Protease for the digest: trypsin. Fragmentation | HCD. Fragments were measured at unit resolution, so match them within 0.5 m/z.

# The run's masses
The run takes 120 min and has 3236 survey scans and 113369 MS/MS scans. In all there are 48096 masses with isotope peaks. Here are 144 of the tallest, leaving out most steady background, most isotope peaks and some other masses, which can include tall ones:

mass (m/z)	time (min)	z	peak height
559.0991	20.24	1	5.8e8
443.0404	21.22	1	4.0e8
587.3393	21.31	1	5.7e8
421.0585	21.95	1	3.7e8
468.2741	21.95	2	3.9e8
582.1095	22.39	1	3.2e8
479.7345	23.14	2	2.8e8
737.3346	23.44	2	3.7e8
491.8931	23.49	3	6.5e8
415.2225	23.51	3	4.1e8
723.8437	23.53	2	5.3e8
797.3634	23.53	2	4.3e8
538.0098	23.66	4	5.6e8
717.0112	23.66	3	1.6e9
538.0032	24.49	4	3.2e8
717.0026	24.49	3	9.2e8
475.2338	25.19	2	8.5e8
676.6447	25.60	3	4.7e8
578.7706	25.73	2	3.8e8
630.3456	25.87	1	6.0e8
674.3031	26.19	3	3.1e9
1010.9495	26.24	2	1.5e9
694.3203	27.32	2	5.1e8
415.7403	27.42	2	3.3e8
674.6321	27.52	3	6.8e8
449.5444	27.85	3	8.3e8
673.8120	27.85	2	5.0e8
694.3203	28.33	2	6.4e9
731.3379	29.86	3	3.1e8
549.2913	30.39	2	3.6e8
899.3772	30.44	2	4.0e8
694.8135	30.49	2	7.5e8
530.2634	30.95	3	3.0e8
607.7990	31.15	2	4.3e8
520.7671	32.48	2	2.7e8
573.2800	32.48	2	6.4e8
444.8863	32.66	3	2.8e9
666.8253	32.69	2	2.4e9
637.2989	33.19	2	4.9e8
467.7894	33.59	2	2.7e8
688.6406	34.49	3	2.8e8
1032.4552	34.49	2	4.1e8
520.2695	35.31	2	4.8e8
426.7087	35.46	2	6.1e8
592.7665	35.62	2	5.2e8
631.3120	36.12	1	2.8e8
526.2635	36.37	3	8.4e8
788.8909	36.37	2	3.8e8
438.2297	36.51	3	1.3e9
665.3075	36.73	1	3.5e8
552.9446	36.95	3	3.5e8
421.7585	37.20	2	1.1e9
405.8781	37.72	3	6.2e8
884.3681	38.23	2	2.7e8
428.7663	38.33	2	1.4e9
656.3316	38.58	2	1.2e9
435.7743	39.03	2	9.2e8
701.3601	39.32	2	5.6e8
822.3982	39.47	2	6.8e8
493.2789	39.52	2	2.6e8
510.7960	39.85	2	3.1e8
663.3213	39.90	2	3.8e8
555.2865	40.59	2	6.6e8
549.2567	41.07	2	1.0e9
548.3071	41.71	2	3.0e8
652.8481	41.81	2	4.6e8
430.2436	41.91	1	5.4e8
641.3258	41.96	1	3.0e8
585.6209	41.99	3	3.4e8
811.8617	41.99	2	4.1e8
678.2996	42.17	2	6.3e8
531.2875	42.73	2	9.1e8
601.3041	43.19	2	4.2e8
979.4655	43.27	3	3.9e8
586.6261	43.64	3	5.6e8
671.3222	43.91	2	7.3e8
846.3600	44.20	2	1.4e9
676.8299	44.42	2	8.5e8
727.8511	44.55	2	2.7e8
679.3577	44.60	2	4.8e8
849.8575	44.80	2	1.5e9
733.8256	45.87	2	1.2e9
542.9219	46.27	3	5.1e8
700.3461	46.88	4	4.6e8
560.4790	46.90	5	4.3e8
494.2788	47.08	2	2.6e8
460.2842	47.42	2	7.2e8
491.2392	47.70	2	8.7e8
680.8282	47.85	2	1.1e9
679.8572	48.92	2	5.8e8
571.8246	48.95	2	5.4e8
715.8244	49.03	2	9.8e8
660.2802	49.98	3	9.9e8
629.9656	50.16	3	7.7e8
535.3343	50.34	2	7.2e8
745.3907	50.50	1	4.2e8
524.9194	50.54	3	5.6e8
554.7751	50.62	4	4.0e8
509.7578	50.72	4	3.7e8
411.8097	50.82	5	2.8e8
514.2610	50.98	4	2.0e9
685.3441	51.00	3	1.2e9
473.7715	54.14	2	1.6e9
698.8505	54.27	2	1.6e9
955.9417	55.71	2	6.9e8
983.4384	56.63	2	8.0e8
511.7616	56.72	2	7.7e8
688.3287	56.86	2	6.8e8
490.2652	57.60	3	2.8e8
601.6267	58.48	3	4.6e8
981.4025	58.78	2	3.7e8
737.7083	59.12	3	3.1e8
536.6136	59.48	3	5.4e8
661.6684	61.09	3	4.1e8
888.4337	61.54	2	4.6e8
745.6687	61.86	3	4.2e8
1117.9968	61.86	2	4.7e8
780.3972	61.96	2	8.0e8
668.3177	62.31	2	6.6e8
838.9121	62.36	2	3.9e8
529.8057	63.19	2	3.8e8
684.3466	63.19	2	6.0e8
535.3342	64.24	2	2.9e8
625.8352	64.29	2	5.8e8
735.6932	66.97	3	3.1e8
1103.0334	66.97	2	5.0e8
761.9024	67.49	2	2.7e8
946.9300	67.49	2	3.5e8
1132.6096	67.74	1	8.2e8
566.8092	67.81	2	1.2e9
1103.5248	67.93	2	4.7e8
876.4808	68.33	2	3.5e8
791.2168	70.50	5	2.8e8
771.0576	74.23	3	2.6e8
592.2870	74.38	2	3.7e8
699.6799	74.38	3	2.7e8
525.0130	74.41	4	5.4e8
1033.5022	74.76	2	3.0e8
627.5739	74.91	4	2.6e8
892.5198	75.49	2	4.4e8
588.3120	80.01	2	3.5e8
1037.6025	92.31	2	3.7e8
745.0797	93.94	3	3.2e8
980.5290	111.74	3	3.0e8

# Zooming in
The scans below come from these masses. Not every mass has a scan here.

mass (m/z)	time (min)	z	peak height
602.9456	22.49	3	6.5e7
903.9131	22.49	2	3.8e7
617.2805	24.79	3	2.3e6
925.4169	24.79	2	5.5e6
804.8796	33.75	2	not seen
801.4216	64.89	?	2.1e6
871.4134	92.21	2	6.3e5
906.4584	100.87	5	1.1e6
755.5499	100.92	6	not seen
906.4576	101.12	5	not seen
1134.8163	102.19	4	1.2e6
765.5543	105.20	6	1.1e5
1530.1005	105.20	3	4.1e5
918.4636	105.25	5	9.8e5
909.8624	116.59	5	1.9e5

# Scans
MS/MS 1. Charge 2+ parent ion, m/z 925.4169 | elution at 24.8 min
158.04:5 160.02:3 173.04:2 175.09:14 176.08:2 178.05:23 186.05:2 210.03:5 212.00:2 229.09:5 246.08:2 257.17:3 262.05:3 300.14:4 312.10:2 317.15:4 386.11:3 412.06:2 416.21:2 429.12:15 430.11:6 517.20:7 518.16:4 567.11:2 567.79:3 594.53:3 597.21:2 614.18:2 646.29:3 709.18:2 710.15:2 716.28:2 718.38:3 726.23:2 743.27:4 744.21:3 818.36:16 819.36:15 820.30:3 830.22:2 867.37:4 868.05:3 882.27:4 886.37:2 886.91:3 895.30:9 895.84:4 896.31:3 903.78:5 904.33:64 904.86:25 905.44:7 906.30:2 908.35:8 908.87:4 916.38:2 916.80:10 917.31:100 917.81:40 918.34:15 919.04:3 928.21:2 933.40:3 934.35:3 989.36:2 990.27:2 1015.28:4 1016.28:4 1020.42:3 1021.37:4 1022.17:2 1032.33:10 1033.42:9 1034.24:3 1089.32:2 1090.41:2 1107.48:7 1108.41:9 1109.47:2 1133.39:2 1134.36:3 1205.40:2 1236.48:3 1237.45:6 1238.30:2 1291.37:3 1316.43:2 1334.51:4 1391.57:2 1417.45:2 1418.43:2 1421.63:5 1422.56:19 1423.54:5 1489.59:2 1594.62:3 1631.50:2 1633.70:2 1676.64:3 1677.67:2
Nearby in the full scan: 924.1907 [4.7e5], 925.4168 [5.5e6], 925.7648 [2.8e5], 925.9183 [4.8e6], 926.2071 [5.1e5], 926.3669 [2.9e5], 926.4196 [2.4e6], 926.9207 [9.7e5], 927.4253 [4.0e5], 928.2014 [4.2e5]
Leading candidate: [Carbamyl]-GRGDGQESSDTAETVAAR (fairly high, 85%)
Peak annotations: 175.09 = y1, 246.08 = y2, 317.15 = y3, 416.21 = y4, 517.20 = y5, 646.29 = y6, 818.36 = y8, 933.40 = y9, 1020.42 = y10, 1107.48 = y11, 1236.48 = y12, 1421.63 = y14, 257.17 = b2, 429.12 = b4, 614.18 = b6, 743.27 = b7, 917.31 = b9, 1032.33 = b10, 1133.39 = b11, 158.04 = y1-NH3, 300.14 = y3-NH3, 1090.41 = y11-NH3, 412.06 = b4-NH3, 597.21 = b6-NH3, 726.23 = b7-NH3, 1015.28 = b10-NH3, 1316.43 = b13-NH3, 1417.45 = b14-NH3, 1418.43 = b14-NH3 iso1

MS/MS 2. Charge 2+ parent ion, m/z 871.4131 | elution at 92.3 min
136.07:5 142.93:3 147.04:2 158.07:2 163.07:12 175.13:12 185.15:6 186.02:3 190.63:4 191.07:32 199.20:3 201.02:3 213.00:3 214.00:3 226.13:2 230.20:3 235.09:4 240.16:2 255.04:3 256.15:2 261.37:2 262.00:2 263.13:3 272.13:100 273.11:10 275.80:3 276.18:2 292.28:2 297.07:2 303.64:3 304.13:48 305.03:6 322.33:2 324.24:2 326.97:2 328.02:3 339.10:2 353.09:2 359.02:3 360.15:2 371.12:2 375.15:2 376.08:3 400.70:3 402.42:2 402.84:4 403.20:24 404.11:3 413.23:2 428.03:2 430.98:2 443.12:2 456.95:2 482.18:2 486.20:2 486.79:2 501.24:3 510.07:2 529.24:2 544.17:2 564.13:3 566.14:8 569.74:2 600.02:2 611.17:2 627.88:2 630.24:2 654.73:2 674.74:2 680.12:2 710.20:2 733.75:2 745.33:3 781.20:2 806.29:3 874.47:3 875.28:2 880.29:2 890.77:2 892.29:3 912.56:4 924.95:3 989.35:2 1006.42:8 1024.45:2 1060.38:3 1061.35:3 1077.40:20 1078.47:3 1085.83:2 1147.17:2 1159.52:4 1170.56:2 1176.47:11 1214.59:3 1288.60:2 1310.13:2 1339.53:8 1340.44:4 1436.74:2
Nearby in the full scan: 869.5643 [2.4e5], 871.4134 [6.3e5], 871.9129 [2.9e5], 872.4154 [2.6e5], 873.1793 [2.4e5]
Leading candidate: [Carbamyl]-FLVYVANFDENDPR (fairly high, 90%)
Peak annotations: 175.13 = y1, 272.13 = y2, 501.24 = y4, 630.24 = y5, 745.33 = y6, 892.29 = y7, 1006.42 = y8, 1077.40 = y9, 1176.47 = y10, 1339.53 = y11, 191.07 = b1, 304.13 = b2, 403.20 = b3, 566.14 = b4, 158.07 = y1-NH3, 255.04 = y2-NH3, 989.35 = y8-NH3, 1060.38 = y9-NH3, 1159.52 = y10-NH3, 163.07 = a1, 276.18 = a2, 375.15 = a3, 136.07 = imm(Y), 404.11 = b3 iso1, 1078.47 = y9 iso1, 1340.44 = y11 iso1

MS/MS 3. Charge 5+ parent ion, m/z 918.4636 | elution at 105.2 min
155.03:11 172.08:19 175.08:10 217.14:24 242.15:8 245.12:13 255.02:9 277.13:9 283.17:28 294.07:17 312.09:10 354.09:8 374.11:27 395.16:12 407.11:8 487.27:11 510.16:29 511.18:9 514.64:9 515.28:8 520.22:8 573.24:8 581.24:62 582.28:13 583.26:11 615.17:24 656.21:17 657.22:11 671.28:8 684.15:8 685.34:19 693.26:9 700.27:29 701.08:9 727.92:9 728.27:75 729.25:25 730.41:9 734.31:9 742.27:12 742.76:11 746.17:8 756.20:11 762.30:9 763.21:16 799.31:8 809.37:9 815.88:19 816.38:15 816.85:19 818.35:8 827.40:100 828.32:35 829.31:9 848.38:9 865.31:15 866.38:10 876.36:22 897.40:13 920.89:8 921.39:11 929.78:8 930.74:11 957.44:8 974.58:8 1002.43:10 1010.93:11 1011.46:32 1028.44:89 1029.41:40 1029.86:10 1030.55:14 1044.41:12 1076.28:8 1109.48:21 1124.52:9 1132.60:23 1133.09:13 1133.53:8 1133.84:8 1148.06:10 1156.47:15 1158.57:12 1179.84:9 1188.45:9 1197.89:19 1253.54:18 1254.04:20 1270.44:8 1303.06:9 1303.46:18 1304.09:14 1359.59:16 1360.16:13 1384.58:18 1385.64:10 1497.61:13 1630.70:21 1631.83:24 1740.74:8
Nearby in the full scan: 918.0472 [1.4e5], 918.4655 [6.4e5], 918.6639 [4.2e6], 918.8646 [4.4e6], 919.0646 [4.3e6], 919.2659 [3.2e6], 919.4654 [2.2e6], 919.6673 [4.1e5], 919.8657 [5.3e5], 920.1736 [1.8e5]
Leading candidate: [Carbamyl]-LHTDAFVPGQPFELQFLVLENEYQVFVNNKPIC[Carbamidomethyl]QFAHR (fairly high, 85%)
Peak annotations: 175.08 = y1, 312.09 = y2, 818.35 = y6, 1028.44 = y8, 1156.47 = y9, 1270.44 = y10, 1384.58 = y11, 1630.70 = y13, 815.88 = y13(2+), 1010.93 = y16(2+), 1132.60 = y18(2+), 1254.04 = y20(2+), 1303.06 = y21(2+), 1359.59 = y22(2+), 294.07 = b2, 395.16 = b3, 510.16 = b4, 581.24 = b5, 728.27 = b6, 827.40 = b7, 1109.48 = b10, 809.37 = b7-H2O, 700.27 = a6, 799.31 = a7, 742.27 = b13(2+) or y12(2+), 511.18 = b4 iso1, 582.28 = b5 iso1, 729.25 = b6 iso1, 828.32 = b7 iso1, 1029.41 = y8 iso1, 1385.64 = y11 iso1, 1631.83 = y13 iso1

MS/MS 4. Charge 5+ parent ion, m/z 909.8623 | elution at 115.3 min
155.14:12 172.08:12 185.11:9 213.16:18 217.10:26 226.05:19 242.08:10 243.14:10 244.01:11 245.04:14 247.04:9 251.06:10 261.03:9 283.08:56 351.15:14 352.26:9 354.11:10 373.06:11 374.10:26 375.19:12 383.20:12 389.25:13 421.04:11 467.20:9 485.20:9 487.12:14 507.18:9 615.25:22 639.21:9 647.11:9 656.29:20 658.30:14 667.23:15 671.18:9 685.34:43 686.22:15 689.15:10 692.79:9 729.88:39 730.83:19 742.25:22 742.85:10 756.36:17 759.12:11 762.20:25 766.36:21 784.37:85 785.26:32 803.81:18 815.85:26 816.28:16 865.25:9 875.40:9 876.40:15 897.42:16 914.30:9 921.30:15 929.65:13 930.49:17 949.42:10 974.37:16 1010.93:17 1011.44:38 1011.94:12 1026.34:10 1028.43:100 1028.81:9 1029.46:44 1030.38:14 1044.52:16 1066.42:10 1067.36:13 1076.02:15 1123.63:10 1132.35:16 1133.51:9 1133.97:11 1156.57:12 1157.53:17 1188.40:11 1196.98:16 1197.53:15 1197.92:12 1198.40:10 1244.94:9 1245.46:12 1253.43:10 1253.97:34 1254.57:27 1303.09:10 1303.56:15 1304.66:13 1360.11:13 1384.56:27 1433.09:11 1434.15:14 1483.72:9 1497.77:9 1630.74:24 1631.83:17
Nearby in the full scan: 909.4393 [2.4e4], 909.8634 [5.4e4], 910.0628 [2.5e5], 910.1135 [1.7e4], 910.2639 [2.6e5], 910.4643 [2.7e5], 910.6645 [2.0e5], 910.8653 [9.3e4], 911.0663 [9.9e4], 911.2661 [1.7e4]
Relative to scan 3, this peptide measures about 43.01 Da lighter. Shared peaks include scan 3's y8, y9, y11, y13, y13(2+), y16(2+) and y21(2+). Moved by the same mass: scan 3's b2 to 251.06, b4 to 467.20, b6 to 685.34, b7 to 784.37, b10 to 1066.42.
Leading candidate: LHTDAFVPGQPFELQFLVLENEYQVFVNNKPIC[Carbamidomethyl]QFAHR (high, 99%)
Peak annotations: 383.20 = y3, 658.30 = y5, 1028.43 = y8, 1156.57 = y9, 1384.56 = y11, 692.79 = y11(2+), 1483.72 = y12, 1630.74 = y13, 815.85 = y13(2+), 929.65 = y15(2+), 1010.93 = y16(2+), 1196.98 = y19(2+), 1303.56 = y21(2+), 1360.11 = y22(2+), 1433.09 = y23(2+), 251.06 = b2, 467.20 = b4, 685.34 = b6, 784.37 = b7, 1066.42 = b10, 667.23 = b6-H2O, 766.36 = b7-H2O, 756.36 = a7, 914.30 = b16(2+) or y7-NH3, 1253.97 = y20(2+) or b22-H2O(2+), 686.22 = b6 iso1, 785.26 = b7 iso1, 1631.83 = y13 iso1

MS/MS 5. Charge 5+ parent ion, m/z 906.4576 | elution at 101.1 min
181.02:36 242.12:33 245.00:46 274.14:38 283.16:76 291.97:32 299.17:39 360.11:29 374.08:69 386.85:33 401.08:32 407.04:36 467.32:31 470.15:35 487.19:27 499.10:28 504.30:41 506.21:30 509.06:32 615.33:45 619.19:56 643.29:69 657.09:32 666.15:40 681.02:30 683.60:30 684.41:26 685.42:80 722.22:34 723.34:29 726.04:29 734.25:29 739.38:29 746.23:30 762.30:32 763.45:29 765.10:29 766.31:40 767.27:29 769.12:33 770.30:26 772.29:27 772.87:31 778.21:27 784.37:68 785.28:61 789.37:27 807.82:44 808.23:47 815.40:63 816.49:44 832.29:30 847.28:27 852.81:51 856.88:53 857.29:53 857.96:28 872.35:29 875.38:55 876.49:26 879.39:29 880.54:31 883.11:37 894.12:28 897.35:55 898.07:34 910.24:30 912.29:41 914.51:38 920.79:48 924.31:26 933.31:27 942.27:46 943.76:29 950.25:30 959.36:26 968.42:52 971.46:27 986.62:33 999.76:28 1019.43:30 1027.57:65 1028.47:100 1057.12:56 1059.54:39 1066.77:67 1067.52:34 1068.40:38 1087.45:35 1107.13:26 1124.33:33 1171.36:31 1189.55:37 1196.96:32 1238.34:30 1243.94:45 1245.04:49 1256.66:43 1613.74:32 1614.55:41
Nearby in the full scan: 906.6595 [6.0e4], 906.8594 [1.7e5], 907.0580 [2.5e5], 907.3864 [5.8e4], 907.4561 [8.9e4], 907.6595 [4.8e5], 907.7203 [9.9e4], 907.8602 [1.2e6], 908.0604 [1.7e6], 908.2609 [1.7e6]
Leading candidate: not identified

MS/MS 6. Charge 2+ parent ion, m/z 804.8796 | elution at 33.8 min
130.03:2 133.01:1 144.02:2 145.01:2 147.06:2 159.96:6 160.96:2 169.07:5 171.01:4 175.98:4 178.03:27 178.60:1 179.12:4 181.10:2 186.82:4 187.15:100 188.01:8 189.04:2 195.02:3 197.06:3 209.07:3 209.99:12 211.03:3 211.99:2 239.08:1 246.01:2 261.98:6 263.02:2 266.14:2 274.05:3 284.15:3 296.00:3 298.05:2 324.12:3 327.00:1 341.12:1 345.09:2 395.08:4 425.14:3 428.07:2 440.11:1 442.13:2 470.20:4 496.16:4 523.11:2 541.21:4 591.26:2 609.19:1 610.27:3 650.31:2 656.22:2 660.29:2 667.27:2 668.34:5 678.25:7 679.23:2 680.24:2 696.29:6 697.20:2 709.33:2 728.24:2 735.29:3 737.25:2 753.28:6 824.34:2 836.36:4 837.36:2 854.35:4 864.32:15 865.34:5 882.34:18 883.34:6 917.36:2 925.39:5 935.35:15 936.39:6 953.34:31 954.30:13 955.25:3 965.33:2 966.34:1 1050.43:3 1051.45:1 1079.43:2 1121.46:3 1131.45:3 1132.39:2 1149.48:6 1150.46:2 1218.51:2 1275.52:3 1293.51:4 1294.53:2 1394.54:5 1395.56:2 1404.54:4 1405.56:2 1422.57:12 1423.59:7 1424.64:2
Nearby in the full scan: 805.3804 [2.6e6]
Leading candidate: ESGALTHGEAPVSGEPA (high, 99%)
Peak annotations: 187.15 = y2, 656.22 = y7, 274.05 = b3, 696.29 = b7, 753.28 = b8, 882.34 = b9, 953.34 = b10, 1149.48 = b12, 1293.51 = b14, 1422.57 = b15, 169.07 = y2-H2O, 298.05 = y3-H2O, 178.03 = y4-H2O(2+), 442.13 = y5-H2O, 678.25 = b7-H2O, 735.29 = b8-H2O, 864.32 = b9-H2O, 935.35 = b10-H2O, 1131.45 = b12-H2O, 1275.52 = b14-H2O, 1404.54 = b15-H2O, 854.35 = a9, 925.39 = a10, 1121.46 = a12, 679.23 = b7-H2O iso1, 697.20 = b7 iso1, 865.34 = b9-H2O iso1, 883.34 = b9 iso1, 936.39 = b10-H2O iso1, 954.30 = b10 iso1, 1132.39 = b12-H2O iso1, 1150.46 = b12 iso1, 1294.53 = b14 iso1, 1405.56 = b15-H2O iso1, 1423.59 = b15 iso1

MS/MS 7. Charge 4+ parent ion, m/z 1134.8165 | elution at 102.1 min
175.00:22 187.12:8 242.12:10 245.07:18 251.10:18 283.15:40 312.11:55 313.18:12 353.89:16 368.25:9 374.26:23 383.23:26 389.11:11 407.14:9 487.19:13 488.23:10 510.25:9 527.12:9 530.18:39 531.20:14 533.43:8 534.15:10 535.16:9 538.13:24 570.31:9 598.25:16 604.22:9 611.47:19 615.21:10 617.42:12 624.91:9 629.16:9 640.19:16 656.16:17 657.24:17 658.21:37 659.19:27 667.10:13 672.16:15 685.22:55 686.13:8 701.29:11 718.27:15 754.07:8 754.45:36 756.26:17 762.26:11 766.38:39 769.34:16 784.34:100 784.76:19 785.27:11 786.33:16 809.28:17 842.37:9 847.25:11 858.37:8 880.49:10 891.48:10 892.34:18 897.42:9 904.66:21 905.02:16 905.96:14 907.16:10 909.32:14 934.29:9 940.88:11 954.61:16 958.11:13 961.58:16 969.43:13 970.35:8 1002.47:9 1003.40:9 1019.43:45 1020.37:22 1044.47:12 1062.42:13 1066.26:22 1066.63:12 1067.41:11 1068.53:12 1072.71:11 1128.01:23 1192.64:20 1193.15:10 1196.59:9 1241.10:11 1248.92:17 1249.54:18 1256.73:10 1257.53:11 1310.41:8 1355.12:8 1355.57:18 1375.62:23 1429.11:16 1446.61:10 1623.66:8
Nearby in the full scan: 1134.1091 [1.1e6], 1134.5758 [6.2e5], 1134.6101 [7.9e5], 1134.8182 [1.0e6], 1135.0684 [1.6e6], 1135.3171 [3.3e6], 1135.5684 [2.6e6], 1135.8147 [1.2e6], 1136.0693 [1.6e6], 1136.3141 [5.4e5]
Against scan 4, the neutral mass is about 9.04 Da lighter. Shared peaks include that scan's b2, b6, b7, b10, y3 and y5. Moved by the same mass, divided by the ion's charge: scan 4's y8 to 1019.43, y11 to 1375.62, y19(2+) to 1192.64, y22(2+) to 1355.57.
Leading candidate: LHTDAFVPGQPFELQFLVLENEYQVFVNNKPIC[Trioxidation]QFAHR (fairly high, 90%)
Peak annotations: 175.00 = y1, 312.11 = y2, 383.23 = y3, 530.18 = y4, 658.21 = y5, 809.28 = y6, 1019.43 = y8, 1375.62 = y11, 1192.64 = y19(2+), 1249.54 = y20(2+), 1355.57 = y22(2+), 251.10 = b2, 538.13 = b5, 685.22 = b6, 784.34 = b7, 1066.63 = b10, 1310.41 = b12, 766.38 = b7-H2O, 510.25 = y8(2+) or a5, 531.20 = y4 iso1, 686.13 = b6 iso1, 1020.37 = y8 iso1

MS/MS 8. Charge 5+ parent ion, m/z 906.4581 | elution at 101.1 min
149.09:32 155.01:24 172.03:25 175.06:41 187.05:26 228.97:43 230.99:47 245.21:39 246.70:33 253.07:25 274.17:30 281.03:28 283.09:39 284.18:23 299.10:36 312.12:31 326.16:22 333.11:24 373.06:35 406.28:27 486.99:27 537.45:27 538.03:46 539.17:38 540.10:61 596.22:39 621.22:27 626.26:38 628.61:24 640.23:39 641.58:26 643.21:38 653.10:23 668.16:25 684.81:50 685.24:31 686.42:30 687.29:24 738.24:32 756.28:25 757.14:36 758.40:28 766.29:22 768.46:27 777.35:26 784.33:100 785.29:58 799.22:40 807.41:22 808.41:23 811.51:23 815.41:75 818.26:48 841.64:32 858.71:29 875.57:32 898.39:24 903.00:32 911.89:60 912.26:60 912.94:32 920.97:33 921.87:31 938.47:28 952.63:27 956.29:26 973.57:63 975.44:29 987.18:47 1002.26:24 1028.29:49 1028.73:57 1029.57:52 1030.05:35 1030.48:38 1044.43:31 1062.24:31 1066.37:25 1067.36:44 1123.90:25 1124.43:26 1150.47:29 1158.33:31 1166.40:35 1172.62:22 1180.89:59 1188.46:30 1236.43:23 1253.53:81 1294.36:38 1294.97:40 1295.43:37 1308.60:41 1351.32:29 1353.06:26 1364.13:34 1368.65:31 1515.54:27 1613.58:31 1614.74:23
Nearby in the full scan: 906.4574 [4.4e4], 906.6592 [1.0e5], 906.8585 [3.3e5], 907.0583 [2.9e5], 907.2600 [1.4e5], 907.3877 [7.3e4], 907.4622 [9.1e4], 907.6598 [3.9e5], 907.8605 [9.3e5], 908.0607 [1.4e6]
Leading candidate: LHTDAFVPGQPFELQFLVLENEYQVFVNN[Ammonia-loss]KPIC[Carbamidomethyl]QFAHR (low, 50%); LHTDAFVPGQPFELQFLVLENEYQVFVN[Ammonia-loss]NKPIC[Carbamidomethyl]QFAHR (very low, 25%)
These differ only in where the modification sits.
Peak annotations (first sequence): 175.06 = y1, 312.12 = y2, 818.26 = y6, 1028.29 = y8, 1253.53 = y10, 1613.58 = y13, 807.41 = y13(2+), 1123.90 = y18(2+), 1188.46 = y19(2+), 1294.97 = y21(2+), 1351.32 = y22(2+), 685.24 = b6, 784.33 = b7, 938.47 = b9, 1066.37 = b10, 777.35 = b14(2+), 640.23 = y5-H2O, 766.29 = b7-H2O, 756.28 = a7, 903.00 = p-H2O(5+), 785.29 = b7 iso1, 1614.74 = y13 iso1

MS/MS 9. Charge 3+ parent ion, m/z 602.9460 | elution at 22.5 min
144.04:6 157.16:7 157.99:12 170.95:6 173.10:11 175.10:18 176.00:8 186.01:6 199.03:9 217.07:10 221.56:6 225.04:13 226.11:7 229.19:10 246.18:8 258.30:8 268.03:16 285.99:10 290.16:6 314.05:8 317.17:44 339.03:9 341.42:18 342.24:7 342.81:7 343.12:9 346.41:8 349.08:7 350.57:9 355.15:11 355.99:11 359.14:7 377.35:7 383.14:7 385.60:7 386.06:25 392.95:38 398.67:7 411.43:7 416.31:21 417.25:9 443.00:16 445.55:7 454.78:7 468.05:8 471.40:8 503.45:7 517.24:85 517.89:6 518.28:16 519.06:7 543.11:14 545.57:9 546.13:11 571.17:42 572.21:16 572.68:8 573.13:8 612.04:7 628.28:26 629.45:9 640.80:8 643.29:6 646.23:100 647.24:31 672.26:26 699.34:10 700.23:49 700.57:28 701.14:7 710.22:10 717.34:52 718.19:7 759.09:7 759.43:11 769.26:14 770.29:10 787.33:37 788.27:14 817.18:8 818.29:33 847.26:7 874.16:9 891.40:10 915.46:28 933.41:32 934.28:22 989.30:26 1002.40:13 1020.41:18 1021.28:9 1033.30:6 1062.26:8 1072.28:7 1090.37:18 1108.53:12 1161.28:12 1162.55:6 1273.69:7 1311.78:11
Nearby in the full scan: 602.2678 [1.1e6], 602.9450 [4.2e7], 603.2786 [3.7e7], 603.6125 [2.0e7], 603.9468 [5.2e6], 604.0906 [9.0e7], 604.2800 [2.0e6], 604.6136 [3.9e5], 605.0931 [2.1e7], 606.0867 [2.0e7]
Relative to scan 1, this peptide measures about 43.00 Da lighter. Recurring here: scan 1's y2, y3, y4, y5, y6, y8, y9 and y10. Moved by the same mass: that scan's b4 to 386.06, b6 to 571.17, b7 to 700.23, b9 to 874.16, b10 to 989.30.
Leading candidate: GRGDGQESSDTAETVAAR (high, 99%)
Peak annotations: 175.10 = y1, 246.18 = y2, 317.17 = y3, 416.31 = y4, 517.24 = y5, 646.23 = y6, 717.34 = y7, 359.14 = y7(2+), 818.29 = y8, 933.41 = y9, 1020.41 = y10, 386.06 = b4, 443.00 = b5, 571.17 = b6, 285.99 = b6(2+), 700.23 = b7, 350.57 = b7(2+), 787.33 = b8, 874.16 = b9, 989.30 = b10, 1090.37 = b11, 546.13 = b11(2+), 1161.28 = b12, 157.99 = y1-NH3, 628.28 = y6-H2O, 699.34 = y7-H2O, 1002.40 = y10-H2O, 186.01 = a2, 672.26 = a7, 769.26 = b8-H2O or y15(2+), 572.21 = b6 iso1, 629.45 = y6-H2O iso1, 647.24 = y6 iso1, 718.19 = y7 iso1, 788.27 = b8 iso1, 934.28 = y9 iso1, 1021.28 = y10 iso1

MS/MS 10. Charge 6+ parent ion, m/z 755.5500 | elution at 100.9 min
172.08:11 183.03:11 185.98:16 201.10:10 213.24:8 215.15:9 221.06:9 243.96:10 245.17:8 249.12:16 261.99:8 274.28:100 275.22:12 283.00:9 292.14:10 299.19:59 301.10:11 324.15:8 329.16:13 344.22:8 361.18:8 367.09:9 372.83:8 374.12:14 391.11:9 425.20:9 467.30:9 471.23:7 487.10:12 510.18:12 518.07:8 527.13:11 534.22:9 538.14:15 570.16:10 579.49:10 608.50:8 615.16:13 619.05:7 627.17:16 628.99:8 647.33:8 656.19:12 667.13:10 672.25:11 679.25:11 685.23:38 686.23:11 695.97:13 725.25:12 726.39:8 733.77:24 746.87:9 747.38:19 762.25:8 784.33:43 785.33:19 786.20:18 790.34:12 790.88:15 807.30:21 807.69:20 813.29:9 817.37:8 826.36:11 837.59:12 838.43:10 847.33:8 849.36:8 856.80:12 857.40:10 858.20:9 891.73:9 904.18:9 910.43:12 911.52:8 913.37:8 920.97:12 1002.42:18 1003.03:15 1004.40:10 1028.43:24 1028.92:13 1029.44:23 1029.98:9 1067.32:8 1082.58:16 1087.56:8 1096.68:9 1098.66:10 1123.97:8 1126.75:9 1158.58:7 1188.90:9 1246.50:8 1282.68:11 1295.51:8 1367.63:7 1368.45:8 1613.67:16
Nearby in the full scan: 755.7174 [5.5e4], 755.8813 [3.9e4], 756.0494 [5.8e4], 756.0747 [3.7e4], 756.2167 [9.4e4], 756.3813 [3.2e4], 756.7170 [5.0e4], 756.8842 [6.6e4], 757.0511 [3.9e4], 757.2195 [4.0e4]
Leading candidate: LHTDAFVPGQPFELQFLVLENEYQVFVNN[Ammonia-loss]KPIC[Carbamidomethyl]QFAHR (very low, 30%); LHTDAFVPGQPFELQFLVLENEYQVFVN[Ammonia-loss]NKPIC[Carbamidomethyl]QFAHR (very low, 10%)
These differ only in where the modification sits.
Peak annotations (first sequence): 1028.43 = y8, 1367.63 = y11, 733.77 = y12(2+), 1613.67 = y13, 807.30 = y13(2+), 920.97 = y15(2+), 1002.42 = y16(2+), 1123.97 = y18(2+), 538.14 = b5, 685.23 = b6, 784.33 = b7, 913.37 = y7-H2O, 324.15 = a3, 510.18 = a5, 910.43 = a9, 686.23 = b6 iso1, 785.33 = b7 iso1, 1368.45 = y11 iso1

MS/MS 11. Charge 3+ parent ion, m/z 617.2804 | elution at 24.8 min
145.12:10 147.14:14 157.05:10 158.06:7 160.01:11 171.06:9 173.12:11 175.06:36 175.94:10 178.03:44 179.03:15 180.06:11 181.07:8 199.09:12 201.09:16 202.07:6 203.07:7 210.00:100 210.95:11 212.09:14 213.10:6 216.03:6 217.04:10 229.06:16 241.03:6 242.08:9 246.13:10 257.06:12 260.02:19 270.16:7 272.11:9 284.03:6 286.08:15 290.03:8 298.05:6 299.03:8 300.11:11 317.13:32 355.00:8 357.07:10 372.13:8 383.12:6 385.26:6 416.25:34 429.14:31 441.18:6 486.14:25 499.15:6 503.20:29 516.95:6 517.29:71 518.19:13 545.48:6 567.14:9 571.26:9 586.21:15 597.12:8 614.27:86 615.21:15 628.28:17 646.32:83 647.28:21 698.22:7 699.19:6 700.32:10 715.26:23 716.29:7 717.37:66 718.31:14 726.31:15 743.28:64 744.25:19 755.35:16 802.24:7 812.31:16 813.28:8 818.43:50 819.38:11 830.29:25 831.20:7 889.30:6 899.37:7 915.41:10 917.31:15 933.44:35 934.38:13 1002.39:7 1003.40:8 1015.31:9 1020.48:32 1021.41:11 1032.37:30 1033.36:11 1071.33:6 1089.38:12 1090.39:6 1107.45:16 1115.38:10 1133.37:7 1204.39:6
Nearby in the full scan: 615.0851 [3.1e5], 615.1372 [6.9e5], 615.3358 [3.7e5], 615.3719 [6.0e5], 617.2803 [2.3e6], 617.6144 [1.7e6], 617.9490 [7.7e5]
Same neutral mass as scan 1, in a different charge state and at about the same time. The peaks in common include scan 1's y3, y4, y5, y6, y8, y9, y10 and y11.
Leading candidate: [Carbamyl]-GRGDGQESSDTAETVAAR (low, 60%)
Peak annotations: 175.06 = y1, 246.13 = y2, 317.13 = y3, 416.25 = y4, 517.29 = y5, 646.32 = y6, 717.37 = y7, 818.43 = y8, 933.44 = y9, 1020.48 = y10, 1107.45 = y11, 257.06 = b2, 429.14 = b4, 486.14 = b5, 614.27 = b6, 743.28 = b7, 372.13 = b7(2+), 830.29 = b8, 917.31 = b9, 1032.37 = b10, 1133.37 = b11, 567.14 = b11(2+), 1204.39 = b12, 157.05 = y1-H2O, 300.11 = y3-NH3, 628.28 = y6-H2O, 700.32 = y7-NH3, 915.41 = y9-H2O, 1003.40 = y10-NH3, 597.12 = b6-NH3, 726.31 = b7-NH3, 812.31 = b8-H2O, 899.37 = b9-H2O, 1115.38 = b11-H2O, 286.08 = a3, 586.21 = a6, 715.26 = a7, 229.06 = y2-NH3 or a2, 518.19 = y5 iso1, 615.21 = b6 iso1, 647.28 = y6 iso1, 718.31 = y7 iso1, 744.25 = b7 iso1, 819.38 = y8 iso1, 831.20 = b8 iso1, 934.38 = y9 iso1, 1021.41 = y10 iso1, 1033.36 = b10 iso1

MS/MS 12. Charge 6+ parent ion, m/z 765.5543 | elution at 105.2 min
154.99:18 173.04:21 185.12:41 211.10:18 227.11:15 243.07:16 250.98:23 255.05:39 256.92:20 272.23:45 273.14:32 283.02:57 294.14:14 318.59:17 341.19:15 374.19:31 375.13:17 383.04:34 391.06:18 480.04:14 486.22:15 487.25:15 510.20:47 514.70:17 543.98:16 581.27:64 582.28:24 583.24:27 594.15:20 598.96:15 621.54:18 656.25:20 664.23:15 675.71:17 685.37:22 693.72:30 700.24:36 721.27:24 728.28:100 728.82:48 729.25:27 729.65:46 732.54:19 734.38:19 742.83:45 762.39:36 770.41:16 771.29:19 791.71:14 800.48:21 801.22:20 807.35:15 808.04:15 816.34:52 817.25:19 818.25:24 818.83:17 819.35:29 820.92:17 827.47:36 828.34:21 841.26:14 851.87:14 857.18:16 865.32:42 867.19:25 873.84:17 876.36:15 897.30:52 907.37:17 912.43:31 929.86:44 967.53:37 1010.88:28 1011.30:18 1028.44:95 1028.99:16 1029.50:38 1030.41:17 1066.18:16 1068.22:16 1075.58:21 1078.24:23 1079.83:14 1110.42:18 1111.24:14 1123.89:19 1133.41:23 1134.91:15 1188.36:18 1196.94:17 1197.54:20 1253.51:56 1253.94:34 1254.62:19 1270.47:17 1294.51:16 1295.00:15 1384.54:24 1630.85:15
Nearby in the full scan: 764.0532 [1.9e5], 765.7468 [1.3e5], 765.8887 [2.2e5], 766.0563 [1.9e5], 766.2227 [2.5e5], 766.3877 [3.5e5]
Leading candidate: [Carbamyl]-LHTDAFVPGQPFELQFLVLENEYQVFVNNKPIC[Carbamidomethyl]QFAHR (very low, 35%)
Peak annotations: 383.04 = y3, 818.25 = y6, 1028.44 = y8, 514.70 = y8(2+), 1384.54 = y11, 1630.85 = y13, 1075.58 = y17(2+), 1253.51 = y20(2+), 294.14 = b2, 510.20 = b4, 581.27 = b5, 728.28 = b6, 827.47 = b7, 582.28 = b5 iso1, 828.34 = b7 iso1

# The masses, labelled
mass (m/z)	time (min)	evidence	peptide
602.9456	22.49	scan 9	GRGDGQESSDTAETVAAR
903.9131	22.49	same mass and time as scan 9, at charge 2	GRGDGQESSDTAETVAAR
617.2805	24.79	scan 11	[Carbamyl]-GRGDGQESSDTAETVAAR (uncertain)
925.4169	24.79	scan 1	[Carbamyl]-GRGDGQESSDTAETVAAR
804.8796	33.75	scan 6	ESGALTHGEAPVSGEPA
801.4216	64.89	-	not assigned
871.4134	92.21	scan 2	[Carbamyl]-FLVYVANFDENDPR
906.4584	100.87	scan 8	LHTDAFVPGQPFELQFLVLENEYQVFVNN[Ammonia-loss]KPIC[Carbamidomethyl]QFAHR (only a guess)
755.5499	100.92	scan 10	LHTDAFVPGQPFELQFLVLENEYQVFVNN[Ammonia-loss]KPIC[Carbamidomethyl]QFAHR (only a guess)
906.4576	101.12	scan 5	not assigned
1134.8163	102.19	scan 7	LHTDAFVPGQPFELQFLVLENEYQVFVNNKPIC[Trioxidation]QFAHR
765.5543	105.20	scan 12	[Carbamyl]-LHTDAFVPGQPFELQFLVLENEYQVFVNNKPIC[Carbamidomethyl]QFAHR (only a guess)
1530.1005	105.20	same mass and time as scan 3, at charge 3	[Carbamyl]-LHTDAFVPGQPFELQFLVLENEYQVFVNNKPIC[Carbamidomethyl]QFAHR
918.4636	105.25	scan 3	[Carbamyl]-LHTDAFVPGQPFELQFLVLENEYQVFVNNKPIC[Carbamidomethyl]QFAHR
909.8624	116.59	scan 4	LHTDAFVPGQPFELQFLVLENEYQVFVNNKPIC[Carbamidomethyl]QFAHR